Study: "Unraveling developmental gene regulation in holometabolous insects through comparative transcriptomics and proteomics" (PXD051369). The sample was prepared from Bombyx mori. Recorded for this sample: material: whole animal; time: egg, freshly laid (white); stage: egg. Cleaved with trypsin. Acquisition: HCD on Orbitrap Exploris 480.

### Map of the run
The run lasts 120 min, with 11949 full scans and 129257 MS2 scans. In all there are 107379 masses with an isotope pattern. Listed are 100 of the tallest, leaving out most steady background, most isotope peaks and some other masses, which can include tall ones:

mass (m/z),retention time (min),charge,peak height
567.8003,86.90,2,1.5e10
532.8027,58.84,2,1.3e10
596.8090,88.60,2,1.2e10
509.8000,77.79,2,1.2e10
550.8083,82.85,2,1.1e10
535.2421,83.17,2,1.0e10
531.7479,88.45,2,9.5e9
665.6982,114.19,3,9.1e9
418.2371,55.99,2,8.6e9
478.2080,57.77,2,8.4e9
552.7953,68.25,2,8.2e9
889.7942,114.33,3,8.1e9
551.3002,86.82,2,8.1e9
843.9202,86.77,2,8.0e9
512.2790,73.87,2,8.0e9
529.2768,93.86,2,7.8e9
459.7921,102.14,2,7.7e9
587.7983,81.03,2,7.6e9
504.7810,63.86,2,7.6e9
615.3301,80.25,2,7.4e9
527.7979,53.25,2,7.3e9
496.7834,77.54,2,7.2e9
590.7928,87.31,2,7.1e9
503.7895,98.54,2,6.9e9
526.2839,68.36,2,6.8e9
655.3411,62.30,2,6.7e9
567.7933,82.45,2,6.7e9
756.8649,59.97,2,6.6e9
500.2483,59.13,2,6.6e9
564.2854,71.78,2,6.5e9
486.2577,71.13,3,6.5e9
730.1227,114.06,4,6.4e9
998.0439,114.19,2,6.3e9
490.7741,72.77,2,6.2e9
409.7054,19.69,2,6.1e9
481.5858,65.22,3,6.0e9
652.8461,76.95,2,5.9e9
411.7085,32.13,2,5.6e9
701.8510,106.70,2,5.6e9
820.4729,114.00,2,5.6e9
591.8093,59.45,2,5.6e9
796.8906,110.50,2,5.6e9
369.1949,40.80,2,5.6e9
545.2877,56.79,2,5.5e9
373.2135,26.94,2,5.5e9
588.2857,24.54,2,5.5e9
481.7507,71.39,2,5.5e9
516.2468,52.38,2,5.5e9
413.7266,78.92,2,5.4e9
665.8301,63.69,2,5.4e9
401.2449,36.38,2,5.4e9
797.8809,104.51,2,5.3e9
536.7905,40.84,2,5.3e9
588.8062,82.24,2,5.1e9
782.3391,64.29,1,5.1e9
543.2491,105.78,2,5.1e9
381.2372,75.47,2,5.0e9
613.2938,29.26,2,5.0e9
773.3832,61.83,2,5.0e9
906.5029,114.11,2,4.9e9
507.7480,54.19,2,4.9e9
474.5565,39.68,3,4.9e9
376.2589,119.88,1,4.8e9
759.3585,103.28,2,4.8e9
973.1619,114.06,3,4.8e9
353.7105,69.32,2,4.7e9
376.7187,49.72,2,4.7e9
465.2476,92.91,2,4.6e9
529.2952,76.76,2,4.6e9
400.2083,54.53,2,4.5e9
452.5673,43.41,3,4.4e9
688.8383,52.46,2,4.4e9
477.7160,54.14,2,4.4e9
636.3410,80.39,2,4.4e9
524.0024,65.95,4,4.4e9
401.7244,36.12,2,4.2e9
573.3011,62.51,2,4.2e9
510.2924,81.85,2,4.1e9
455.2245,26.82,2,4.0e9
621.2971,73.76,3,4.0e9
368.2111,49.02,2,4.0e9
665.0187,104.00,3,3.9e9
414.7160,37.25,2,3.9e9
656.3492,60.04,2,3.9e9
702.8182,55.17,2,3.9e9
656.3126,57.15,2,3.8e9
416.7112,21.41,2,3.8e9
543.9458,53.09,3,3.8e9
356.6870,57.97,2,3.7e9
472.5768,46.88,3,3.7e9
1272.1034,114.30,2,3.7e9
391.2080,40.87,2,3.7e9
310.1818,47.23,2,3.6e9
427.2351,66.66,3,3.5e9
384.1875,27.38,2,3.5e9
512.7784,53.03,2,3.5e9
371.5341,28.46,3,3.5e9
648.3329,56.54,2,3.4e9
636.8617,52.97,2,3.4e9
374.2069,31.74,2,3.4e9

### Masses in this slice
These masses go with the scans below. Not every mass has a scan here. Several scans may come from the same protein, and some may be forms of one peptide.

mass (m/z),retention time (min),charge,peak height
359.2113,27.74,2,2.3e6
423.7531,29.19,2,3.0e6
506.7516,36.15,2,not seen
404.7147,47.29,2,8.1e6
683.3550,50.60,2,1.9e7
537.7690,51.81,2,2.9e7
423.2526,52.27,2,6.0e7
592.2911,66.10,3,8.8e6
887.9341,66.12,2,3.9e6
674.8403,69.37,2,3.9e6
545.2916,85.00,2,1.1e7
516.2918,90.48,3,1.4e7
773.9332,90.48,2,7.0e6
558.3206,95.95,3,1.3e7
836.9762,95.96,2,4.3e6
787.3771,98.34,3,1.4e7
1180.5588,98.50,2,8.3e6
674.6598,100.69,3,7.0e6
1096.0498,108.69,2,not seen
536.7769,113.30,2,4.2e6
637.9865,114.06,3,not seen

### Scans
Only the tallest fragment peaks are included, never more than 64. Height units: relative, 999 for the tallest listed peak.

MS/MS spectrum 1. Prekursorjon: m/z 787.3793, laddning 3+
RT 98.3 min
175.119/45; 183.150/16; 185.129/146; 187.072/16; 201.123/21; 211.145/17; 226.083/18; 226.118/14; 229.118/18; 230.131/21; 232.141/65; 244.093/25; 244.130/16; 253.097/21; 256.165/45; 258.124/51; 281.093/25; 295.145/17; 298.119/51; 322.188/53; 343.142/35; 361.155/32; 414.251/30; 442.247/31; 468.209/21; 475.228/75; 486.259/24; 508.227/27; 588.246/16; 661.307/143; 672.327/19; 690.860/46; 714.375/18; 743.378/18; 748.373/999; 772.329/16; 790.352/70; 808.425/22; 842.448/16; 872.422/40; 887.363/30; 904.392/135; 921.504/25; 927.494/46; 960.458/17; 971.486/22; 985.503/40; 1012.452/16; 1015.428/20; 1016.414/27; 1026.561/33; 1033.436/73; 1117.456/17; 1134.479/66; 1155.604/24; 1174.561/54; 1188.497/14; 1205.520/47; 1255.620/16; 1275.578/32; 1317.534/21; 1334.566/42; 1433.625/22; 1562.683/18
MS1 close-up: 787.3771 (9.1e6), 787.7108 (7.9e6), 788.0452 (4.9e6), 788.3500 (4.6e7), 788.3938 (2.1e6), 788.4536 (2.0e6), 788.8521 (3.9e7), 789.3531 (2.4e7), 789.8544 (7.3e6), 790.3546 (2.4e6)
Call: LAAWLDKEVEATENEWNEGR
Est. probability: 99%
Could also be: -
Identified fragments: 175.12 -> y1, 232.14 -> y2, 475.23 -> y4, 661.31 -> y5, 790.35 -> y6, 904.39 -> y7, 1033.44 -> y8, 1134.48 -> y9, 1205.52 -> y10, 1334.57 -> y11, 1433.63 -> y12, 1562.68 -> y13, 185.13 -> b2, 256.17 -> b3, 442.25 -> b4, 927.49 -> b8, 1026.56 -> b9, 1155.60 -> b10, 772.33 -> y6-H2O, 887.36 -> y7-NH3, 1015.43 -> y8-H2O, 1016.41 -> y8-NH3, 1117.46 -> y9-NH3, 1188.50 -> y10-NH3, 1317.53 -> y11-NH3, 414.25 -> a4, 486.26 -> int(LDKE)

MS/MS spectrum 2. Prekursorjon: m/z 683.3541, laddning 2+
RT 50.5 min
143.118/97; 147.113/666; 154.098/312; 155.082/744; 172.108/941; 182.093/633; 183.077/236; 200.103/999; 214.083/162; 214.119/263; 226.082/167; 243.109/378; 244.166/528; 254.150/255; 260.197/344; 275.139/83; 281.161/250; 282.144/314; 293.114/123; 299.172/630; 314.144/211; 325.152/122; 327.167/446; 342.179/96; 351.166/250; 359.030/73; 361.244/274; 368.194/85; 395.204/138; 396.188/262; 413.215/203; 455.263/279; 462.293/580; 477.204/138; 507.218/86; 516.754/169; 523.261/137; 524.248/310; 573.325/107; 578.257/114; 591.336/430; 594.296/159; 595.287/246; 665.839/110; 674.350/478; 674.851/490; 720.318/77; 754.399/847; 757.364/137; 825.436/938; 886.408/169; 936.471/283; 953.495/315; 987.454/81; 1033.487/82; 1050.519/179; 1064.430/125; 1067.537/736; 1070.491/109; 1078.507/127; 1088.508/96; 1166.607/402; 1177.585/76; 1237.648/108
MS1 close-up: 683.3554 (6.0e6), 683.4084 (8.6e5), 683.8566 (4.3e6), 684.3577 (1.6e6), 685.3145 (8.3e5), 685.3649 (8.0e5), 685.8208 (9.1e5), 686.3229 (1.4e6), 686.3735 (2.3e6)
Call: QAVNQAYETTLK
Est. probability: 99%
Could also be: -
Identified fragments: 147.11 -> y1, 260.20 -> y2, 361.24 -> y3, 462.29 -> y4, 591.34 -> y5, 754.40 -> y6, 825.44 -> y7, 953.50 -> y8, 1067.54 -> y9, 1166.61 -> y10, 1237.65 -> y11, 200.10 -> b2, 299.17 -> b3, 413.22 -> b4, 573.33 -> y5-H2O, 936.47 -> y8-NH3, 1050.52 -> y9-NH3, 182.09 -> b2-H2O, 183.08 -> b2-NH3, 281.16 -> b3-H2O, 282.14 -> b3-NH3, 395.20 -> b4-H2O, 396.19 -> b4-NH3, 523.26 -> b5-H2O, 524.25 -> b5-NH3, 594.30 -> b6-H2O, 595.29 -> b6-NH3, 757.36 -> b7-H2O, 886.41 -> b8-H2O, 987.45 -> b9-H2O, 1088.51 -> b10-H2O, 172.11 -> a2, 674.35 -> parent-H2O^2, 214.12 -> int(VN), 243.11 -> int(NQ), 293.11 -> int(YE), 314.14 -> int(NQA), 342.18 -> int(VNQ), 674.85 -> parent-H2O^2 13C

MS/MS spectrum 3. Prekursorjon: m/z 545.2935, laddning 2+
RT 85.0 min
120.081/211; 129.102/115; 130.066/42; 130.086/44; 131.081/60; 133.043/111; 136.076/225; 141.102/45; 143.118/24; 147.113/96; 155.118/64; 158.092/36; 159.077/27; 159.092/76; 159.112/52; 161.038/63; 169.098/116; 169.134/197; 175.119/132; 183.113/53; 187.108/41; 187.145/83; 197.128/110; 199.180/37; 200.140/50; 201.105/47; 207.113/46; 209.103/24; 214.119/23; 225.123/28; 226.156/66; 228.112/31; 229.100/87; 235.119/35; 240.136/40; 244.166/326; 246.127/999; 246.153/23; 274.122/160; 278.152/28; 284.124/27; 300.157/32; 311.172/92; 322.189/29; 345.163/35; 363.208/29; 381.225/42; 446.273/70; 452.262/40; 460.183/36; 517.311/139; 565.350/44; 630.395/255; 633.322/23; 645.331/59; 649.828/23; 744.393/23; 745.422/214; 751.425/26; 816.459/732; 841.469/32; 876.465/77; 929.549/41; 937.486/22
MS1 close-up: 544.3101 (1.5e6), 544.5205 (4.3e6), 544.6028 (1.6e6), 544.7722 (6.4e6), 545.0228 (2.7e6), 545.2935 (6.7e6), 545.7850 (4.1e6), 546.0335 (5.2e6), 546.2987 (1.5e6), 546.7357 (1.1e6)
Call: C(+57.02)IADLASLAR
Est. probability: 90%
Could also be: -
Identified fragments: 175.12 -> y1, 446.27 -> y4, 517.31 -> y5, 630.40 -> y6, 745.42 -> y7, 816.46 -> y8, 929.55 -> y9, 274.12 -> b2, 345.16 -> b3, 460.18 -> b4, 158.09 -> y1-NH3, 133.04 -> a1, 246.13 -> a2, 131.08 -> int(AS-CO), 159.08 -> int(AS), 300.16 -> int(IAD)

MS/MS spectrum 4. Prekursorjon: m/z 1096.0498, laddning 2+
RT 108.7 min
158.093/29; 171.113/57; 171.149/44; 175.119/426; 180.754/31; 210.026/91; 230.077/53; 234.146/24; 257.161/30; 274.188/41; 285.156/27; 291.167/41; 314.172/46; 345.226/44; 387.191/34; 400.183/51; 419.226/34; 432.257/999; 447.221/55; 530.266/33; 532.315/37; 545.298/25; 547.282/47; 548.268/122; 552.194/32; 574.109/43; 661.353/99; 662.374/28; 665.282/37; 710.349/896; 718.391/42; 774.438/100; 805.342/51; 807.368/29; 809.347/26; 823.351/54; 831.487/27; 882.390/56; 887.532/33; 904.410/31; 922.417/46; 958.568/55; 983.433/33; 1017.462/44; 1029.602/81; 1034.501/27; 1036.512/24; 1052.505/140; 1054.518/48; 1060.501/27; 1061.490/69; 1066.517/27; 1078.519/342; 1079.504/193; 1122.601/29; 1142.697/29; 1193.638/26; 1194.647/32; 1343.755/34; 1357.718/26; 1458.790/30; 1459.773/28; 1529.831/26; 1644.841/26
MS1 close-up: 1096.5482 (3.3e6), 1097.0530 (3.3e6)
Call: AVNDFDADSNIAAIIITGNEK
Est. probability: 99%
Could also be: -
Identified fragments: 447.22 -> y4, 548.27 -> y5, 661.35 -> y6, 774.44 -> y7, 887.53 -> y8, 958.57 -> y9, 1029.60 -> y10, 1142.70 -> y11, 1343.76 -> y13, 1458.79 -> y14, 1529.83 -> y15, 1644.84 -> y16, 171.11 -> b2, 285.16 -> b3, 400.18 -> b4, 530.27 -> y5-H2O, 257.16 -> a3

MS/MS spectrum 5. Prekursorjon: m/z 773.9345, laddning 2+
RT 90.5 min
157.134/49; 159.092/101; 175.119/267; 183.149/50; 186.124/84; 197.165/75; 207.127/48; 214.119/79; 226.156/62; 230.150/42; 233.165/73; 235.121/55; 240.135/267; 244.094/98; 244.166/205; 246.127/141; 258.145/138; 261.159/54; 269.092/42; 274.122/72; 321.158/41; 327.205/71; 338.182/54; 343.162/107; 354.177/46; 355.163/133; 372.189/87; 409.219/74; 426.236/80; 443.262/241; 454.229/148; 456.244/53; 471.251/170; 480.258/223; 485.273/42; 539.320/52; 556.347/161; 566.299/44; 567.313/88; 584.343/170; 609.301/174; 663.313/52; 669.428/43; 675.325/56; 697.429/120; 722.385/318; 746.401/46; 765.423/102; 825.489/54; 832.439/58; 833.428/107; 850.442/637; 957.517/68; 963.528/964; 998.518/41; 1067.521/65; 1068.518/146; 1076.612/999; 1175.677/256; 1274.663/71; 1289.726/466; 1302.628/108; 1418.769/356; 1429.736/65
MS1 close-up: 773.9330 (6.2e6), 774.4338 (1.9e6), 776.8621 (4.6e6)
Call: KENVLLQLEAAYR
Est. probability: 99%
Could also be: -
Identified fragments: 175.12 -> y1, 338.18 -> y2, 409.22 -> y3, 480.26 -> y4, 609.30 -> y5, 722.39 -> y6, 850.44 -> y7, 963.53 -> y8, 1076.61 -> y9, 1175.68 -> y10, 1289.73 -> y11, 1418.77 -> y12, 258.15 -> b2, 372.19 -> b3, 584.34 -> b5, 697.43 -> b6, 825.49 -> b7, 321.16 -> y2-NH3, 832.44 -> y7-H2O, 240.14 -> b2-H2O, 354.18 -> b3-H2O, 355.16 -> b3-NH3, 454.23 -> b4-NH3, 567.31 -> b5-NH3, 230.15 -> a2, 556.35 -> a5, 669.43 -> a6, 765.42 -> parent-NH3^2, 186.12 -> int(NV-CO), 214.12 -> int(NV), 244.09 -> int(EN), 327.21 -> int(NVL), 343.16 -> int(ENV), 456.24 -> int(ENVL)

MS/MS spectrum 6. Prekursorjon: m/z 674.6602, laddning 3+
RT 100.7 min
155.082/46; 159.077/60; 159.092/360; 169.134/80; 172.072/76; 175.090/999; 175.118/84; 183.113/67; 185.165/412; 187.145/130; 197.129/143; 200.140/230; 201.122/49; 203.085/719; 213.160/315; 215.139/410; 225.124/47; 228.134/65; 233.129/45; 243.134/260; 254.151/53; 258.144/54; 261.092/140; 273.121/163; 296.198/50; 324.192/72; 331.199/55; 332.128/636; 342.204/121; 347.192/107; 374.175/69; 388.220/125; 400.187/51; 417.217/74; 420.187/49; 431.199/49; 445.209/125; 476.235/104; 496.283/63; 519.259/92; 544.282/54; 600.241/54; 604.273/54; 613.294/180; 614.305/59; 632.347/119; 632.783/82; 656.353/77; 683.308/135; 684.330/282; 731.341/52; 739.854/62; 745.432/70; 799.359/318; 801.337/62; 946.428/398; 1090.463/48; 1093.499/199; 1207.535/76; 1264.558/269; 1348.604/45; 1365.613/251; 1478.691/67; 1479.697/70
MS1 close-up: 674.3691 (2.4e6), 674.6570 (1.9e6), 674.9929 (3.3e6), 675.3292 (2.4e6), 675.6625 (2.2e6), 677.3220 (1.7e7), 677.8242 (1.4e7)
Call: AMEIVLTGNFFDAHEAEK
Est. probability: 99%
Could also be: -
Identified fragments: 347.19 -> y3, 476.24 -> y4, 613.29 -> y5, 684.33 -> y6, 799.36 -> y7, 400.19 -> y7^2, 946.43 -> y8, 1093.50 -> y9, 1207.54 -> y10, 604.27 -> y10^2, 1264.56 -> y11, 632.78 -> y11^2, 1365.61 -> y12, 683.31 -> y12^2, 1478.69 -> y13, 739.85 -> y13^2, 203.09 -> b2, 332.13 -> b3, 445.21 -> b4, 544.28 -> b5, 258.14 -> y2-H2O, 731.34 -> y13-NH3^2, 175.09 -> a2, 417.22 -> a4, 159.08 -> int(TG), 172.07 -> int(GN), 185.17 -> int(IV-CO), 187.15 -> int(LT-CO), 197.13 -> int(LT-H2O), 213.16 -> int(IV), 215.14 -> int(LT), 225.12 -> int(EI-H2O), 243.13 -> int(EI), 261.09 -> int(ME), 273.12 -> int(TGN), 324.19 -> int(EIV-H2O), 342.20 -> int(EIV), 374.18 -> int(MEI), 420.19 -> int(TGNF), 1479.70 -> y13 13C
Looks chimeric with: KKPVALLM(+15.99)HGLLGSADDWLLMGPSK/4 at m/z 674.12, with 331.20 -> y3, 388.22 -> y4, 519.26 -> y5, 632.35 -> y6, 745.43 -> y7

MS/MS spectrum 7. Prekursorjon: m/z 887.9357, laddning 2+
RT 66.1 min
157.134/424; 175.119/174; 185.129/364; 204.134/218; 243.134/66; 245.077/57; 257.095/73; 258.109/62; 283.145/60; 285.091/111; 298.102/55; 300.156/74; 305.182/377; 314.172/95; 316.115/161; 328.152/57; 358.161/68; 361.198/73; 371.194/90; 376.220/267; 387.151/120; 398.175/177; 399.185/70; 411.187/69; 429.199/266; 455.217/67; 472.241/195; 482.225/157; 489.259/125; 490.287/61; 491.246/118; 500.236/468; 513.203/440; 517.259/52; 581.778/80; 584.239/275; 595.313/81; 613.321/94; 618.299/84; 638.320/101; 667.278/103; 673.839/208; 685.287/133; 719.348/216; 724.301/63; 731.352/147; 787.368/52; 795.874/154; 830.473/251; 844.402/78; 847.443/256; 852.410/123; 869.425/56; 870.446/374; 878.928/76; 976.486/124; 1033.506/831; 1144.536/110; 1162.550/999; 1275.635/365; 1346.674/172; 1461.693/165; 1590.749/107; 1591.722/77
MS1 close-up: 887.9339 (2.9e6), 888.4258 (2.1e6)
Call: ALEDAIEGEKTEQWR
Est. probability: 99%
Could also be: -
Identified fragments: 175.12 -> y1, 361.20 -> y2, 489.26 -> y3, 618.30 -> y4, 719.35 -> y5, 847.44 -> y6, 976.49 -> y7, 1033.51 -> y8, 517.26 -> y8^2, 1162.55 -> y9, 581.78 -> y9^2, 1275.64 -> y10, 638.32 -> y10^2, 1346.67 -> y11, 673.84 -> y11^2, 1461.69 -> y12, 731.35 -> y12^2, 1590.75 -> y13, 795.87 -> y13^2, 852.41 -> y14^2, 185.13 -> b2, 314.17 -> b3, 429.20 -> b4, 500.24 -> b5, 613.32 -> b6, 1144.54 -> y9-H2O, 787.37 -> y13-NH3^2, 411.19 -> b4-H2O, 482.23 -> b5-H2O, 595.31 -> b6-H2O, 157.13 -> a2, 472.24 -> a5, 878.93 -> parent-H2O^2, 243.13 -> int(LE), 245.08 -> int(ED), 258.11 -> int(EQ), 298.10 -> int(EDA-H2O), 300.16 -> int(DAI), 316.12 -> int(EDA), 358.16 -> int(LED), 371.19 -> int(AIEG)

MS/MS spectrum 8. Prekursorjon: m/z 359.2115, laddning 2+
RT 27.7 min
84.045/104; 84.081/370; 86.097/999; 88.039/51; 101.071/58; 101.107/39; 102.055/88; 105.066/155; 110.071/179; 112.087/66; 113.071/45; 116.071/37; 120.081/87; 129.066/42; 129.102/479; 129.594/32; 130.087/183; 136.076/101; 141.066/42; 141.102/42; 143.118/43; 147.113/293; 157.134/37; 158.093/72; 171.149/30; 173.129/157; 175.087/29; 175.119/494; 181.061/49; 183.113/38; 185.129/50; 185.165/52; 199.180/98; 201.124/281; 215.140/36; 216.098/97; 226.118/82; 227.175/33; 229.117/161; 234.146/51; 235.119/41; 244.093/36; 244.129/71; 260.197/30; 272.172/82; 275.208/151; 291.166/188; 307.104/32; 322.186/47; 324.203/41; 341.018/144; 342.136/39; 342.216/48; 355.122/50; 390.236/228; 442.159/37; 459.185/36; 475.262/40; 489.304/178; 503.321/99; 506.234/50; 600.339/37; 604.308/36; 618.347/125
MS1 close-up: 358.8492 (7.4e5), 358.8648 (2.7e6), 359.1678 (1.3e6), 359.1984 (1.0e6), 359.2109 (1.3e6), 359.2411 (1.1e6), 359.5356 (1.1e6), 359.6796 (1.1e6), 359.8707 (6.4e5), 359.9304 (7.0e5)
Call: VEVVGSK
Est. probability: 98%
Could also be: -
Identified fragments: 147.11 -> y1, 234.15 -> y2, 291.17 -> y3, 390.24 -> y4, 489.30 -> y5, 618.35 -> y6, 229.12 -> b2, 129.10 -> y1-H2O, 130.09 -> y1-NH3, 600.34 -> y6-H2O, 201.12 -> a2, 226.12 -> int(VGS-H2O), 244.13 -> int(VGS), 84.05 -> immonium E-H2O, 84.08 -> immonium K-NH3, 101.11 -> immonium K, 102.06 -> immonium E

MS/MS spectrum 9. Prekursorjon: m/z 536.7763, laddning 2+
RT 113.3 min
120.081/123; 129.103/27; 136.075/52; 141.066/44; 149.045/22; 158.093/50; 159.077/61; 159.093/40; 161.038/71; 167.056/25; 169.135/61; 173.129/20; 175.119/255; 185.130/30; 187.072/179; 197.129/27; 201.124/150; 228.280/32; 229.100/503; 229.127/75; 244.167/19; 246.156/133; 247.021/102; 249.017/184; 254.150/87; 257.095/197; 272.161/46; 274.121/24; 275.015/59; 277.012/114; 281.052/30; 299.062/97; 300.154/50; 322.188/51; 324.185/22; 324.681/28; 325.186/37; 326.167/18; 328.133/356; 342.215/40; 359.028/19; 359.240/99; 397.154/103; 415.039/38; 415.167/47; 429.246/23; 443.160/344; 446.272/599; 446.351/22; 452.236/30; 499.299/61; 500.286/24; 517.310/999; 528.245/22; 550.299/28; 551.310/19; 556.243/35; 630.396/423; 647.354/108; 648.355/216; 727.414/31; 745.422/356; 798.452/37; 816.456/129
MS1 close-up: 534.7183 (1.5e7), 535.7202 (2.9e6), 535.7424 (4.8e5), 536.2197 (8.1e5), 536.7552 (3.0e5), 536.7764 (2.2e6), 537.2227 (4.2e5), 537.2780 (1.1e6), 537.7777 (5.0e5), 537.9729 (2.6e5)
Against scan 3, the neutral mass is about 17.03 Da lighter. Recurring here: scan 3's y1, y4, y5, y6, y7 and y8. Moved by the same mass: that scan's b2 to 257.10, b3 to 328.13, b4 to 443.16.
Call: C(+39.99)IADLASLAR
Est. probability: 75%
Could also be: other [25%]
Identified fragments: 175.12 -> y1, 246.16 -> y2, 359.24 -> y3, 446.27 -> y4, 517.31 -> y5, 630.40 -> y6, 745.42 -> y7, 816.46 -> y8, 257.10 -> b2, 328.13 -> b3, 443.16 -> b4, 556.24 -> b5, 158.09 -> y1-NH3, 229.13 -> y2-NH3, 342.22 -> y3-NH3, 429.25 -> y4-NH3, 499.30 -> y5-H2O, 500.29 -> y5-NH3, 727.41 -> y7-H2O, 798.45 -> y8-H2O, 229.10 -> a2, 415.17 -> a4, 528.25 -> a5, 141.07 -> int(AS-H2O), 159.08 -> int(AS), 173.13 -> int(SL-CO), 185.13 -> int(IA), 187.07 -> int(AD), 201.12 -> int(SL), 254.15 -> int(LAS-H2O), 272.16 -> int(LAS), 300.15 -> int(IAD)

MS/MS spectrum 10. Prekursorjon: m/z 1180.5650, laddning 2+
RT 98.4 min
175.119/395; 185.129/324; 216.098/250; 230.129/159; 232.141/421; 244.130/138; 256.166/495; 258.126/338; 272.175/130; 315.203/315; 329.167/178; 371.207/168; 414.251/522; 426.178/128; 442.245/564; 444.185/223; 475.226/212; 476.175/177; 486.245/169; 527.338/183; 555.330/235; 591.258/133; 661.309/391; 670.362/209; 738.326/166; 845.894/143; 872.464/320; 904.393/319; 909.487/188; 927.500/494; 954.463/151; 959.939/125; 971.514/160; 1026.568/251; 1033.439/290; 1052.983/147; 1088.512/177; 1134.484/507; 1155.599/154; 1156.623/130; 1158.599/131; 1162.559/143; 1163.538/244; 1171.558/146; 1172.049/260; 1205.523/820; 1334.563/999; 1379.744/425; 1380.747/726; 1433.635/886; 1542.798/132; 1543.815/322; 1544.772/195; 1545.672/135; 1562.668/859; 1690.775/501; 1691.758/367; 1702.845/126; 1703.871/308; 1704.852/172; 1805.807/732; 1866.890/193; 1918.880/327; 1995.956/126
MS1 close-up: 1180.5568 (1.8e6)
The same neutral mass as scan 1, at another charge and at about the same time. The peaks in common include scan 1's y5, y7, y8, y9, y10, y11, y12 and y13.
Call: LAAWLDKEVEATENEWNEGR
Est. probability: 99%
Could also be: -
Identified fragments: 175.12 -> y1, 232.14 -> y2, 475.23 -> y4, 661.31 -> y5, 904.39 -> y7, 1033.44 -> y8, 1134.48 -> y9, 1205.52 -> y10, 1334.56 -> y11, 1433.64 -> y12, 1562.67 -> y13, 1690.78 -> y14, 845.89 -> y14^2, 1805.81 -> y15, 1918.88 -> y16, 959.94 -> y16^2, 1052.98 -> y17^2, 1088.51 -> y18^2, 185.13 -> b2, 256.17 -> b3, 442.25 -> b4, 555.33 -> b5, 670.36 -> b6, 927.50 -> b8, 1026.57 -> b9, 1155.60 -> b10, 1545.67 -> y13-NH3, 909.49 -> b8-H2O, 414.25 -> a4, 527.34 -> a5, 1171.56 -> parent-H2O^2, 1172.05 -> parent-NH3^2, 230.13 -> int(AW-CO), 244.13 -> int(DK), 258.13 -> int(AW), 371.21 -> int(AWL)

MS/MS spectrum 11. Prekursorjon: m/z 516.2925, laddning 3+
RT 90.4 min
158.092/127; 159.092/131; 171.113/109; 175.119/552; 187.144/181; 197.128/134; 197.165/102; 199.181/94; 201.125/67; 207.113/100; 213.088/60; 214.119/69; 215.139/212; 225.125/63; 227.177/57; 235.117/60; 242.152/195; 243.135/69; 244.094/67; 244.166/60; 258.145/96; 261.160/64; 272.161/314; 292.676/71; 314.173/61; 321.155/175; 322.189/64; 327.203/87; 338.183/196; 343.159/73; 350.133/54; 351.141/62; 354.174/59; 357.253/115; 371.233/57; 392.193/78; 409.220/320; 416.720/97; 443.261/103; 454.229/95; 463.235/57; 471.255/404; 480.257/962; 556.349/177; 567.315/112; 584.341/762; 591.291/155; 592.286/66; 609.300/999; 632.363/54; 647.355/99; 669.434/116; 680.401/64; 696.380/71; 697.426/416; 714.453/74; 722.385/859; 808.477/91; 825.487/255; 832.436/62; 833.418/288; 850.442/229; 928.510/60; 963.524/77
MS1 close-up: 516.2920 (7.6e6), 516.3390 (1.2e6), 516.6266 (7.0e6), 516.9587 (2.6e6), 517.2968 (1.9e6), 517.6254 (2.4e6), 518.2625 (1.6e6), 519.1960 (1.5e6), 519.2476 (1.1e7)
Same neutral mass as scan 5, in a different charge state and at about the same time. Shared peaks include scan 5's y1, y2, y3, y4, y5, y6, y7 and y8.
Call: KENVLLQLEAAYR
Est. probability: 99%
Could also be: -
Identified fragments: 175.12 -> y1, 338.18 -> y2, 409.22 -> y3, 480.26 -> y4, 609.30 -> y5, 722.39 -> y6, 850.44 -> y7, 963.52 -> y8, 258.15 -> b2, 471.26 -> b4, 584.34 -> b5, 292.68 -> b5^2, 697.43 -> b6, 825.49 -> b7, 158.09 -> y1-NH3, 321.16 -> y2-NH3, 392.19 -> y3-NH3, 463.24 -> y4-NH3, 591.29 -> y5-H2O, 832.44 -> y7-H2O, 833.42 -> y7-NH3, 416.72 -> y7-H2O^2, 354.17 -> b3-H2O, 454.23 -> b4-NH3, 567.32 -> b5-NH3, 680.40 -> b6-NH3, 443.26 -> a4, 556.35 -> a5, 669.43 -> a6, 199.18 -> int(LL-CO), 214.12 -> int(NV), 215.14 -> int(LE-CO), 225.13 -> int(LE-H2O), 227.18 -> int(LL), 242.15 -> int(LQ), 243.14 -> int(LE), 244.09 -> int(EN), 314.17 -> int(LEA), 327.20 -> int(NVL), 343.16 -> int(ENV)

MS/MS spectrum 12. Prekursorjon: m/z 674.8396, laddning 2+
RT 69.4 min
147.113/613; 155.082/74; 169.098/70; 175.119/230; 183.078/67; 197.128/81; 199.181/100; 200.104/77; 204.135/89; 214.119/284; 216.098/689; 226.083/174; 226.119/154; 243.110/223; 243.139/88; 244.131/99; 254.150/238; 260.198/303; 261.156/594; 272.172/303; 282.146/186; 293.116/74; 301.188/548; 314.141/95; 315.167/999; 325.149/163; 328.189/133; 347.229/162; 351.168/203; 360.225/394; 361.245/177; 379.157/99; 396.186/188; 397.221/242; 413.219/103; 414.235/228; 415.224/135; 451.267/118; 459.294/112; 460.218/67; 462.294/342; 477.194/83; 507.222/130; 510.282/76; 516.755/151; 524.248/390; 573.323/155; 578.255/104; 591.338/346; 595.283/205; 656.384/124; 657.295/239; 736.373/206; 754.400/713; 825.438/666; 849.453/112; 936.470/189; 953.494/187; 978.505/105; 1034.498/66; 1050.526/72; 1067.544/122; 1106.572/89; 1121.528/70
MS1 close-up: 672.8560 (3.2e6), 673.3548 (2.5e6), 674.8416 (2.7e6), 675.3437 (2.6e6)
Against scan 2, this peptide measures about 17.03 Da lighter. The peaks in common include scan 2's y2, y3, y4, y5, y6, y7, y8 and y9. Shifted by that mass: that scan's b2 to 183.08, b3 to 282.15, b4 to 396.19.
Call: (-17.03)-QAVNQAYETTLK
Est. probability: 99%
Could also be: -
Identified fragments: 147.11 -> y1, 260.20 -> y2, 361.25 -> y3, 462.29 -> y4, 591.34 -> y5, 754.40 -> y6, 825.44 -> y7, 413.22 -> y7^2, 953.49 -> y8, 1067.54 -> y9, 183.08 -> b2, 282.15 -> b3, 396.19 -> b4, 524.25 -> b5, 595.28 -> b6, 573.32 -> y5-H2O, 936.47 -> y8-NH3, 1050.53 -> y9-NH3, 379.16 -> b4-NH3, 507.22 -> b5-NH3, 578.26 -> b6-NH3, 155.08 -> a2, 254.15 -> a3, 200.10 -> int(QA), 214.12 -> int(VN), 243.11 -> int(NQ), 293.12 -> int(YE)

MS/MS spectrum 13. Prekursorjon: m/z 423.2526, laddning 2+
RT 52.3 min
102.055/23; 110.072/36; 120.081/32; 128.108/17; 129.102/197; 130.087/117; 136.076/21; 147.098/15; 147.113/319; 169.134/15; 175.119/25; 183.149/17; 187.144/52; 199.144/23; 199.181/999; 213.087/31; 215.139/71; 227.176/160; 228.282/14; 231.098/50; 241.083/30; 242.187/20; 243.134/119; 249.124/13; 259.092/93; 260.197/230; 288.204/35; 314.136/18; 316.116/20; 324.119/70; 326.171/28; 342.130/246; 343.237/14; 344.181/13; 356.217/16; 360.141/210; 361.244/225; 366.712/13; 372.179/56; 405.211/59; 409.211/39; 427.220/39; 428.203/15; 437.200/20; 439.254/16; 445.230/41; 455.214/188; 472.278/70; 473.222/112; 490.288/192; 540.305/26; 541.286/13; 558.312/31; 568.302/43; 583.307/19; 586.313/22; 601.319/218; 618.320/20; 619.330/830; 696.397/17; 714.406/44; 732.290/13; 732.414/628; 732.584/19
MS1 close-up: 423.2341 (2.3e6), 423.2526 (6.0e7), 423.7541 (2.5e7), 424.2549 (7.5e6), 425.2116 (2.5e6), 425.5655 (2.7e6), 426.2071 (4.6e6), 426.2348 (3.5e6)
Call: LLEETIK
Est. probability: 99%
Could also be: -
Identified fragments: 147.11 -> y1, 260.20 -> y2, 361.24 -> y3, 490.29 -> y4, 619.33 -> y5, 732.41 -> y6, 366.71 -> y6^2, 227.18 -> b2, 356.22 -> b3, 586.31 -> b5, 129.10 -> y1-H2O, 130.09 -> y1-NH3, 242.19 -> y2-H2O, 343.24 -> y3-H2O, 472.28 -> y4-H2O, 601.32 -> y5-H2O, 714.41 -> y6-H2O, 568.30 -> b5-H2O, 199.18 -> a2, 558.31 -> a5, 187.14 -> int(TI-CO), 213.09 -> int(ET-H2O), 215.14 -> int(TI), 231.10 -> int(ET), 241.08 -> int(EE-H2O), 243.13 -> int(LE), 259.09 -> int(EE), 326.17 -> int(ETI-H2O), 342.13 -> int(EET-H2O), 344.18 -> int(ETI), 360.14 -> int(EET), 372.18 -> int(LEE), 473.22 -> int(LEET), 102.06 -> immonium E

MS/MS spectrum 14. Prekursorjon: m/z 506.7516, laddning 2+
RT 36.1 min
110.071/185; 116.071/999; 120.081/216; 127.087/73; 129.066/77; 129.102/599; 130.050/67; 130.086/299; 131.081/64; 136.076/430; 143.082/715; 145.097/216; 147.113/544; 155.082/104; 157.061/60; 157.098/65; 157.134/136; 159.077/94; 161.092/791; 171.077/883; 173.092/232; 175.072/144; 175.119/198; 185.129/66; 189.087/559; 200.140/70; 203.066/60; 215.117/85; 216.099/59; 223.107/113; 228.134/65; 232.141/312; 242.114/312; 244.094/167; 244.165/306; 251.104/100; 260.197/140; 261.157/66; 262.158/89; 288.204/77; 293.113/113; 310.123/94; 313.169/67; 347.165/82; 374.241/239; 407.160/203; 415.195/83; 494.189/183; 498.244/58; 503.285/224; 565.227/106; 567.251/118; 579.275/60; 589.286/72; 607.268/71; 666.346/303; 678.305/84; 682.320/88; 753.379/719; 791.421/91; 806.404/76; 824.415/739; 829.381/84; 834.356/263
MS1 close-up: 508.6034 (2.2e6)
Call: STASYENIK
Est. probability: 99%
Could also be: -
Identified fragments: 147.11 -> y1, 260.20 -> y2, 374.24 -> y3, 503.29 -> y4, 666.35 -> y5, 753.38 -> y6, 824.42 -> y7, 189.09 -> b2, 129.10 -> y1-H2O, 130.09 -> y1-NH3, 806.40 -> y7-H2O, 171.08 -> b2-H2O, 242.11 -> b3-H2O, 161.09 -> a2, 131.08 -> int(AS-CO), 145.10 -> int(TA-CO), 155.08 -> int(TA-H2O), 159.08 -> int(AS), 173.09 -> int(TA), 200.14 -> int(NI-CO), 216.10 -> int(EN-CO), 223.11 -> int(SY-CO), 228.13 -> int(NI), 244.09 -> int(EN), 251.10 -> int(SY), 293.11 -> int(YE), 407.16 -> int(YEN), 494.19 -> int(SYEN), 136.08 -> immonium Y

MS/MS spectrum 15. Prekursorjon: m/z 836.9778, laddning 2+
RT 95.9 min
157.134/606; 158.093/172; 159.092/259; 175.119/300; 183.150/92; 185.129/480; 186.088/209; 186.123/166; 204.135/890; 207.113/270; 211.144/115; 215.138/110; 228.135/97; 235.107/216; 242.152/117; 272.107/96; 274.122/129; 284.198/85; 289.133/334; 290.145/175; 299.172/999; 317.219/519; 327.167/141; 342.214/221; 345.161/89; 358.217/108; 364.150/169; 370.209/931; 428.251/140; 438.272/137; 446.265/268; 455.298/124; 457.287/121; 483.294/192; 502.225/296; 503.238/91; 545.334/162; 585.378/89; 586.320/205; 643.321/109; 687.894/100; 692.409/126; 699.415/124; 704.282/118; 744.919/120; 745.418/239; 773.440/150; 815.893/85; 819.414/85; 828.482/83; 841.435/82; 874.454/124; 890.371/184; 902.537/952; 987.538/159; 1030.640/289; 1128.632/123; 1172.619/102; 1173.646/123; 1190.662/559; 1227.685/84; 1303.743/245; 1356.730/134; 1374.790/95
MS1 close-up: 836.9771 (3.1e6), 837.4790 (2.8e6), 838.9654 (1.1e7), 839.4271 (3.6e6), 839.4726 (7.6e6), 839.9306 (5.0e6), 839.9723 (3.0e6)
Call: ALNALC(+57.02)KPLFVELGK
Est. probability: 99%
Could also be: -
Identified fragments: 204.14 -> y2, 317.22 -> y3, 446.27 -> y4, 545.33 -> y5, 692.41 -> y6, 902.54 -> y8, 1030.64 -> y9, 1190.66 -> y10, 1303.74 -> y11, 1374.79 -> y12, 687.89 -> y12^2, 744.92 -> y13^2, 185.13 -> b2, 299.17 -> b3, 370.21 -> b4, 483.29 -> b5, 643.32 -> b6, 1128.63 -> b10, 1227.69 -> b11, 1356.73 -> b12, 186.12 -> y2-H2O, 428.25 -> y4-H2O, 1173.65 -> y10-NH3, 157.13 -> a2, 342.21 -> a4, 455.30 -> a5, 158.09 -> int(NA-CO), 183.15 -> int(PL-CO), 186.09 -> int(NA), 211.14 -> int(PL), 228.14 -> int(LN), 274.12 -> int(LC(+57.02)), 289.13 -> int(C(+57.02)K), 345.16 -> int(ALC(+57.02))

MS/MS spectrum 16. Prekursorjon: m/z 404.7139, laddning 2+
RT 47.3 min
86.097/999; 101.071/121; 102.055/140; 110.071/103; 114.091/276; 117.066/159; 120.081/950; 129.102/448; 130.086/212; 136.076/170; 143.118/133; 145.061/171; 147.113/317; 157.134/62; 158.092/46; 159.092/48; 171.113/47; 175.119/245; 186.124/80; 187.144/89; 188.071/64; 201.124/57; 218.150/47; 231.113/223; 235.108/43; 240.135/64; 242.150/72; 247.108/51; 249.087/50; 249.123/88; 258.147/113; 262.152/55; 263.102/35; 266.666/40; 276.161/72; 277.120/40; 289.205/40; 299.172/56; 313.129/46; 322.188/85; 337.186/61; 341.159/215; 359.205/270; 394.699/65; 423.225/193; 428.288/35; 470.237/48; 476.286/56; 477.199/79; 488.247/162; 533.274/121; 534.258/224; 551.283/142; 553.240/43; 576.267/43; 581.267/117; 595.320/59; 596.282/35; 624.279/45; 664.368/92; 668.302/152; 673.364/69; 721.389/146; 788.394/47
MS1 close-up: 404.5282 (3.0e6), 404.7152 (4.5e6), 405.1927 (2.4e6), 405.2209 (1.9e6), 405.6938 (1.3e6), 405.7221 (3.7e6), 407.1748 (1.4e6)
Call: SGLQFEK
Est. probability: 99%
Could also be: -
Identified fragments: 147.11 -> y1, 423.23 -> y3, 551.28 -> y4, 664.37 -> y5, 721.39 -> y6, 145.06 -> b2, 258.15 -> b3, 533.27 -> b5, 129.10 -> y1-H2O, 130.09 -> y1-NH3, 534.26 -> y4-NH3, 240.14 -> b3-H2O, 117.07 -> a2, 143.12 -> int(GL-CO), 171.11 -> int(GL), 242.15 -> int(LQ), 249.12 -> int(FE-CO), 277.12 -> int(FE), 299.17 -> int(GLQ), 86.10 -> immonium L/I, 101.07 -> immonium Q, 102.06 -> immonium E, 120.08 -> immonium F

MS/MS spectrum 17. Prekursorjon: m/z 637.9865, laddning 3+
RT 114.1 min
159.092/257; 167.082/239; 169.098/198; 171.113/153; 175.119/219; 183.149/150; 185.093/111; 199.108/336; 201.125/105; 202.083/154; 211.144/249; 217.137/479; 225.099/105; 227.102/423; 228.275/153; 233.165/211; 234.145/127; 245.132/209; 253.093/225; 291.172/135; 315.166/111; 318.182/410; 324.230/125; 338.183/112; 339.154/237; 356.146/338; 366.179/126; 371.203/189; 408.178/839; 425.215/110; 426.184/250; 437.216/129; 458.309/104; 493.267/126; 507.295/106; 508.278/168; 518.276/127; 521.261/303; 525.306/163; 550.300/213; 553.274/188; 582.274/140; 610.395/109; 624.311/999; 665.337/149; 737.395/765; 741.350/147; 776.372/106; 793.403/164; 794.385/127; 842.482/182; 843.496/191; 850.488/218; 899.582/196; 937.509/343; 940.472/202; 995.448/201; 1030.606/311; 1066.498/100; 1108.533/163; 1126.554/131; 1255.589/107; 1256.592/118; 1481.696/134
Call: LGFIPEEWFQFFHSK
Est. probability: 99%
Could also be: -
Identified fragments: 234.15 -> y2, 371.20 -> y3, 518.28 -> y4, 665.34 -> y5, 793.40 -> y6, 940.47 -> y7, 1126.55 -> y8, 1255.59 -> y9, 1481.70 -> y11, 741.35 -> y11^2, 171.11 -> b2, 318.18 -> b3, 776.37 -> y6-NH3, 1108.53 -> y8-H2O, 159.09 -> immonium W, 1256.59 -> y9 13C

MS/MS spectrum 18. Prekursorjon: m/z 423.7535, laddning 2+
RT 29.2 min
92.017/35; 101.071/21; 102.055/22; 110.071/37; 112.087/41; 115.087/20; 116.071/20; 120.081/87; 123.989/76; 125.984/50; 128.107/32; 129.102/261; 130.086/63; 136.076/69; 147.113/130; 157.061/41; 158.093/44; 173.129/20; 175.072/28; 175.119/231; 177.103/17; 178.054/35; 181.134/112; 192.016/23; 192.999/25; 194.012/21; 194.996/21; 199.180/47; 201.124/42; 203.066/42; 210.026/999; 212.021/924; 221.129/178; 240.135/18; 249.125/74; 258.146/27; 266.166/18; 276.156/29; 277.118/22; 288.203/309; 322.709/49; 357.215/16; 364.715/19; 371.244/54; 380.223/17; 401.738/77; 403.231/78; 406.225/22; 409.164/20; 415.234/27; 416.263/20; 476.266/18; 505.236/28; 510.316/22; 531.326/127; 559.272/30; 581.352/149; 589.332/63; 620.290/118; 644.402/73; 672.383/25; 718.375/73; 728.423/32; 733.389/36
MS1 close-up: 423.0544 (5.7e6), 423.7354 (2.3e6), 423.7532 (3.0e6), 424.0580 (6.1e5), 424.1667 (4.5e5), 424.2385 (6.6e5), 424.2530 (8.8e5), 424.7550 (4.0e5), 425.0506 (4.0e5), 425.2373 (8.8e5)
Call: TFARPVR
Est. probability: 80%
Could also be: other [20%]
Identified fragments: 175.12 -> y1, 371.24 -> y3, 249.13 -> b2, 476.27 -> b4, 672.38 -> b6, 158.09 -> y1-NH3, 510.32 -> y4-NH3, 581.35 -> y5-NH3, 728.42 -> y6-NH3, 364.72 -> y6-NH3^2, 221.13 -> a2, 415.23 -> parent-NH3^2, 112.09 -> immonium R-NH3, 120.08 -> immonium F

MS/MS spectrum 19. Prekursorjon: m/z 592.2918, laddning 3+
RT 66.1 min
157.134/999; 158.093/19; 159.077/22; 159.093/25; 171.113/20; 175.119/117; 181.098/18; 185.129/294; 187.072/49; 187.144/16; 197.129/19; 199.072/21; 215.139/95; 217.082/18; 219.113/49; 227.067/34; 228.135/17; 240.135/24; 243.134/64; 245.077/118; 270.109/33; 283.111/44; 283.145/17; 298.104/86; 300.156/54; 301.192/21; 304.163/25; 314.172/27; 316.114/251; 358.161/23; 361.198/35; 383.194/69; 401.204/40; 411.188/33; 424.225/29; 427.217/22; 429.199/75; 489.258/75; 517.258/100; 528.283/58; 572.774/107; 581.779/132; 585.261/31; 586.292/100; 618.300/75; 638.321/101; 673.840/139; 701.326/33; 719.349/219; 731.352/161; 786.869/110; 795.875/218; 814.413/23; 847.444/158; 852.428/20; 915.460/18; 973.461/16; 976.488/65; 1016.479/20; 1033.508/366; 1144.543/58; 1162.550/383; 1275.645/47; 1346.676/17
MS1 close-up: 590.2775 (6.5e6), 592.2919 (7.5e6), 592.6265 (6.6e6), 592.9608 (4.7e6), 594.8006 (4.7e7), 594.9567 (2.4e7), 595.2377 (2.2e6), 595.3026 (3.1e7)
Same neutral mass as scan 7, in a different charge state and at about the same time. Shared peaks include that scan's y9, y9^2, y10, y10^2, y11, y11^2, y12^2 and y13^2.
Call: ALEDAIEGEKTEQWR
Est. probability: 99%
Could also be: -
Identified fragments: 175.12 -> y1, 361.20 -> y2, 489.26 -> y3, 618.30 -> y4, 719.35 -> y5, 847.44 -> y6, 424.23 -> y6^2, 976.49 -> y7, 1033.51 -> y8, 517.26 -> y8^2, 1162.55 -> y9, 581.78 -> y9^2, 1275.65 -> y10, 638.32 -> y10^2, 1346.68 -> y11, 673.84 -> y11^2, 731.35 -> y12^2, 795.88 -> y13^2, 185.13 -> b2, 314.17 -> b3, 429.20 -> b4, 158.09 -> y1-NH3, 1016.48 -> y8-NH3, 1144.54 -> y9-H2O, 572.77 -> y9-H2O^2, 786.87 -> y13-H2O^2, 411.19 -> b4-H2O, 157.13 -> a2, 401.20 -> a4, 586.29 -> parent-H2O^3, 159.08 -> int(DA-CO), 187.07 -> int(DA), 215.14 -> int(LE-CO), 217.08 -> int(ED-CO), 227.07 -> int(ED-H2O), 243.13 -> int(LE), 245.08 -> int(ED), 298.10 -> int(EDA-H2O), 300.16 -> int(DAI), 316.11 -> int(EDA), 358.16 -> int(LED), 159.09 -> immonium W

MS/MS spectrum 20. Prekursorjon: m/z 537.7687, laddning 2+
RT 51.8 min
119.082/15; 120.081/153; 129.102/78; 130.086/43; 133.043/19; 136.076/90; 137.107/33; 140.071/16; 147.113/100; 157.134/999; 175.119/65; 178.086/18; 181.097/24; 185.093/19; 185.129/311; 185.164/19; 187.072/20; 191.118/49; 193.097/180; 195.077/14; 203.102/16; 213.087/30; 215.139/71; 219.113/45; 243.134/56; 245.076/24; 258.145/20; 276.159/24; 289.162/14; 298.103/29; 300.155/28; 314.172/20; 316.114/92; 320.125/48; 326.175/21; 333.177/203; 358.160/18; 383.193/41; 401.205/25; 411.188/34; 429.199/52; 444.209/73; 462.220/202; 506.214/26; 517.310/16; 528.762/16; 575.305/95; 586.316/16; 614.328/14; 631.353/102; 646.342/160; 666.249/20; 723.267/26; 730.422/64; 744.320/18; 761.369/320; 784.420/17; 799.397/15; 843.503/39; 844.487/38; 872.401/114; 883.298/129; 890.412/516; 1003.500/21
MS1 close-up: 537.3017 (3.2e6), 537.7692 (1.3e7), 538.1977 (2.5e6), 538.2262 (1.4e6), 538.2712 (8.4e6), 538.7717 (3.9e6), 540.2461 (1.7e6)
Compared with scan 19, this peptide measures about 700.33 Da lighter. The peaks in common include scan 19's b2, b3 and b4. Shifted by that mass: that scan's y6 to 147.11 (y1 here), y7 to 276.16 (y2 here), y8 to 333.18 (y3 here), y9 to 462.22 (y4 here), y10 to 575.31 (y5 here).
Call: ALEDAIEGEK
Est. probability: 99%
Could also be: -
Identified fragments: 147.11 -> y1, 276.16 -> y2, 333.18 -> y3, 462.22 -> y4, 575.31 -> y5, 646.34 -> y6, 761.37 -> y7, 890.41 -> y8, 1003.50 -> y9, 185.13 -> b2, 314.17 -> b3, 429.20 -> b4, 129.10 -> y1-H2O, 130.09 -> y1-NH3, 258.15 -> y2-H2O, 444.21 -> y4-H2O, 872.40 -> y8-H2O, 411.19 -> b4-H2O, 157.13 -> a2, 401.21 -> a4, 528.76 -> parent-H2O^2, 187.07 -> int(DA), 215.14 -> int(LE-CO), 243.13 -> int(LE), 245.08 -> int(ED), 298.10 -> int(EDA-H2O), 300.16 -> int(DAI), 316.11 -> int(EDA), 358.16 -> int(LED)

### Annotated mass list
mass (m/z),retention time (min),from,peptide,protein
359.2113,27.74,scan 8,VEVVGSK,"Probable enoyl-CoA hydratase, mitochondrial (A0A8R2QYV5)"
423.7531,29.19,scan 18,TFARPVR (uncertain),"ATP synthase subunit b (Q2F5T4), if the peptide is right"
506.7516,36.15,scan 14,STASYENIK,"Probable enoyl-CoA hydratase, mitochondrial (A0A8R2QYV5)"
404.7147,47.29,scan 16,SGLQFEK,"Probable enoyl-CoA hydratase, mitochondrial (A0A8R2QYV5)"
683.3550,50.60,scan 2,QAVNQAYETTLK,"Probable enoyl-CoA hydratase, mitochondrial (A0A8R2QYV5)"
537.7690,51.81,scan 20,ALEDAIEGEK,ATP synthase subunit b (Q2F5T4)
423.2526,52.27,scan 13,LLEETIK,"Probable enoyl-CoA hydratase, mitochondrial (A0A8R2QYV5)"
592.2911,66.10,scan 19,ALEDAIEGEKTEQWR,ATP synthase subunit b (Q2F5T4)
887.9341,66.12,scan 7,ALEDAIEGEKTEQWR,ATP synthase subunit b (Q2F5T4)
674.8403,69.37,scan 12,(-17.03)-QAVNQAYETTLK,"Probable enoyl-CoA hydratase, mitochondrial (A0A8R2QYV5)"
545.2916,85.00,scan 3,C(+57.02)IADLASLAR,ATP synthase subunit b (Q2F5T4)
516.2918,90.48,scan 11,KENVLLQLEAAYR,ATP synthase subunit b (Q2F5T4)
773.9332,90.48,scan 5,KENVLLQLEAAYR,ATP synthase subunit b (Q2F5T4)
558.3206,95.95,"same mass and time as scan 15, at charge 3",ALNALC(+57.02)KPLFVELGK,"Probable enoyl-CoA hydratase, mitochondrial (A0A8R2QYV5)"
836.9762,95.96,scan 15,ALNALC(+57.02)KPLFVELGK,"Probable enoyl-CoA hydratase, mitochondrial (A0A8R2QYV5)"
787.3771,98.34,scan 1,LAAWLDKEVEATENEWNEGR,ATP synthase subunit b (Q2F5T4)
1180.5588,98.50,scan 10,LAAWLDKEVEATENEWNEGR,ATP synthase subunit b (Q2F5T4)
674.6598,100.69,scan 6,AMEIVLTGNFFDAHEAEK,"Probable enoyl-CoA hydratase, mitochondrial (A0A8R2QYV5)"
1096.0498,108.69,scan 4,AVNDFDADSNIAAIIITGNEK,"Probable enoyl-CoA hydratase, mitochondrial (A0A8R2QYV5)"
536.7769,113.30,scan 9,C(+39.99)IADLASLAR (uncertain),"ATP synthase subunit b (Q2F5T4), if the peptide is right"
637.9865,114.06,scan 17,LGFIPEEWFQFFHSK,ATP synthase subunit b (Q2F5T4)

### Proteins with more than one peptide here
- Scans 1, 3, 5, 7, 10, 11, 17, 19 and 20: 6 peptides of ATP synthase subunit b (Q2F5T4). These scans cover residues 50-64, 114-133, 139-153, 165-177 and 233-242 of its 243 residues. Scans 9 and 18 may belong here too.
- Scans 2, 4, 6, 8, 12, 13, 14, 15 and 16: 8 peptides of Probable enoyl-CoA hydratase, mitochondrial (101745599, A0A8R2QYV5). These scans cover residues 35-50, 63-98, 194-211, 224-230 and 248-266 of its 296 residues.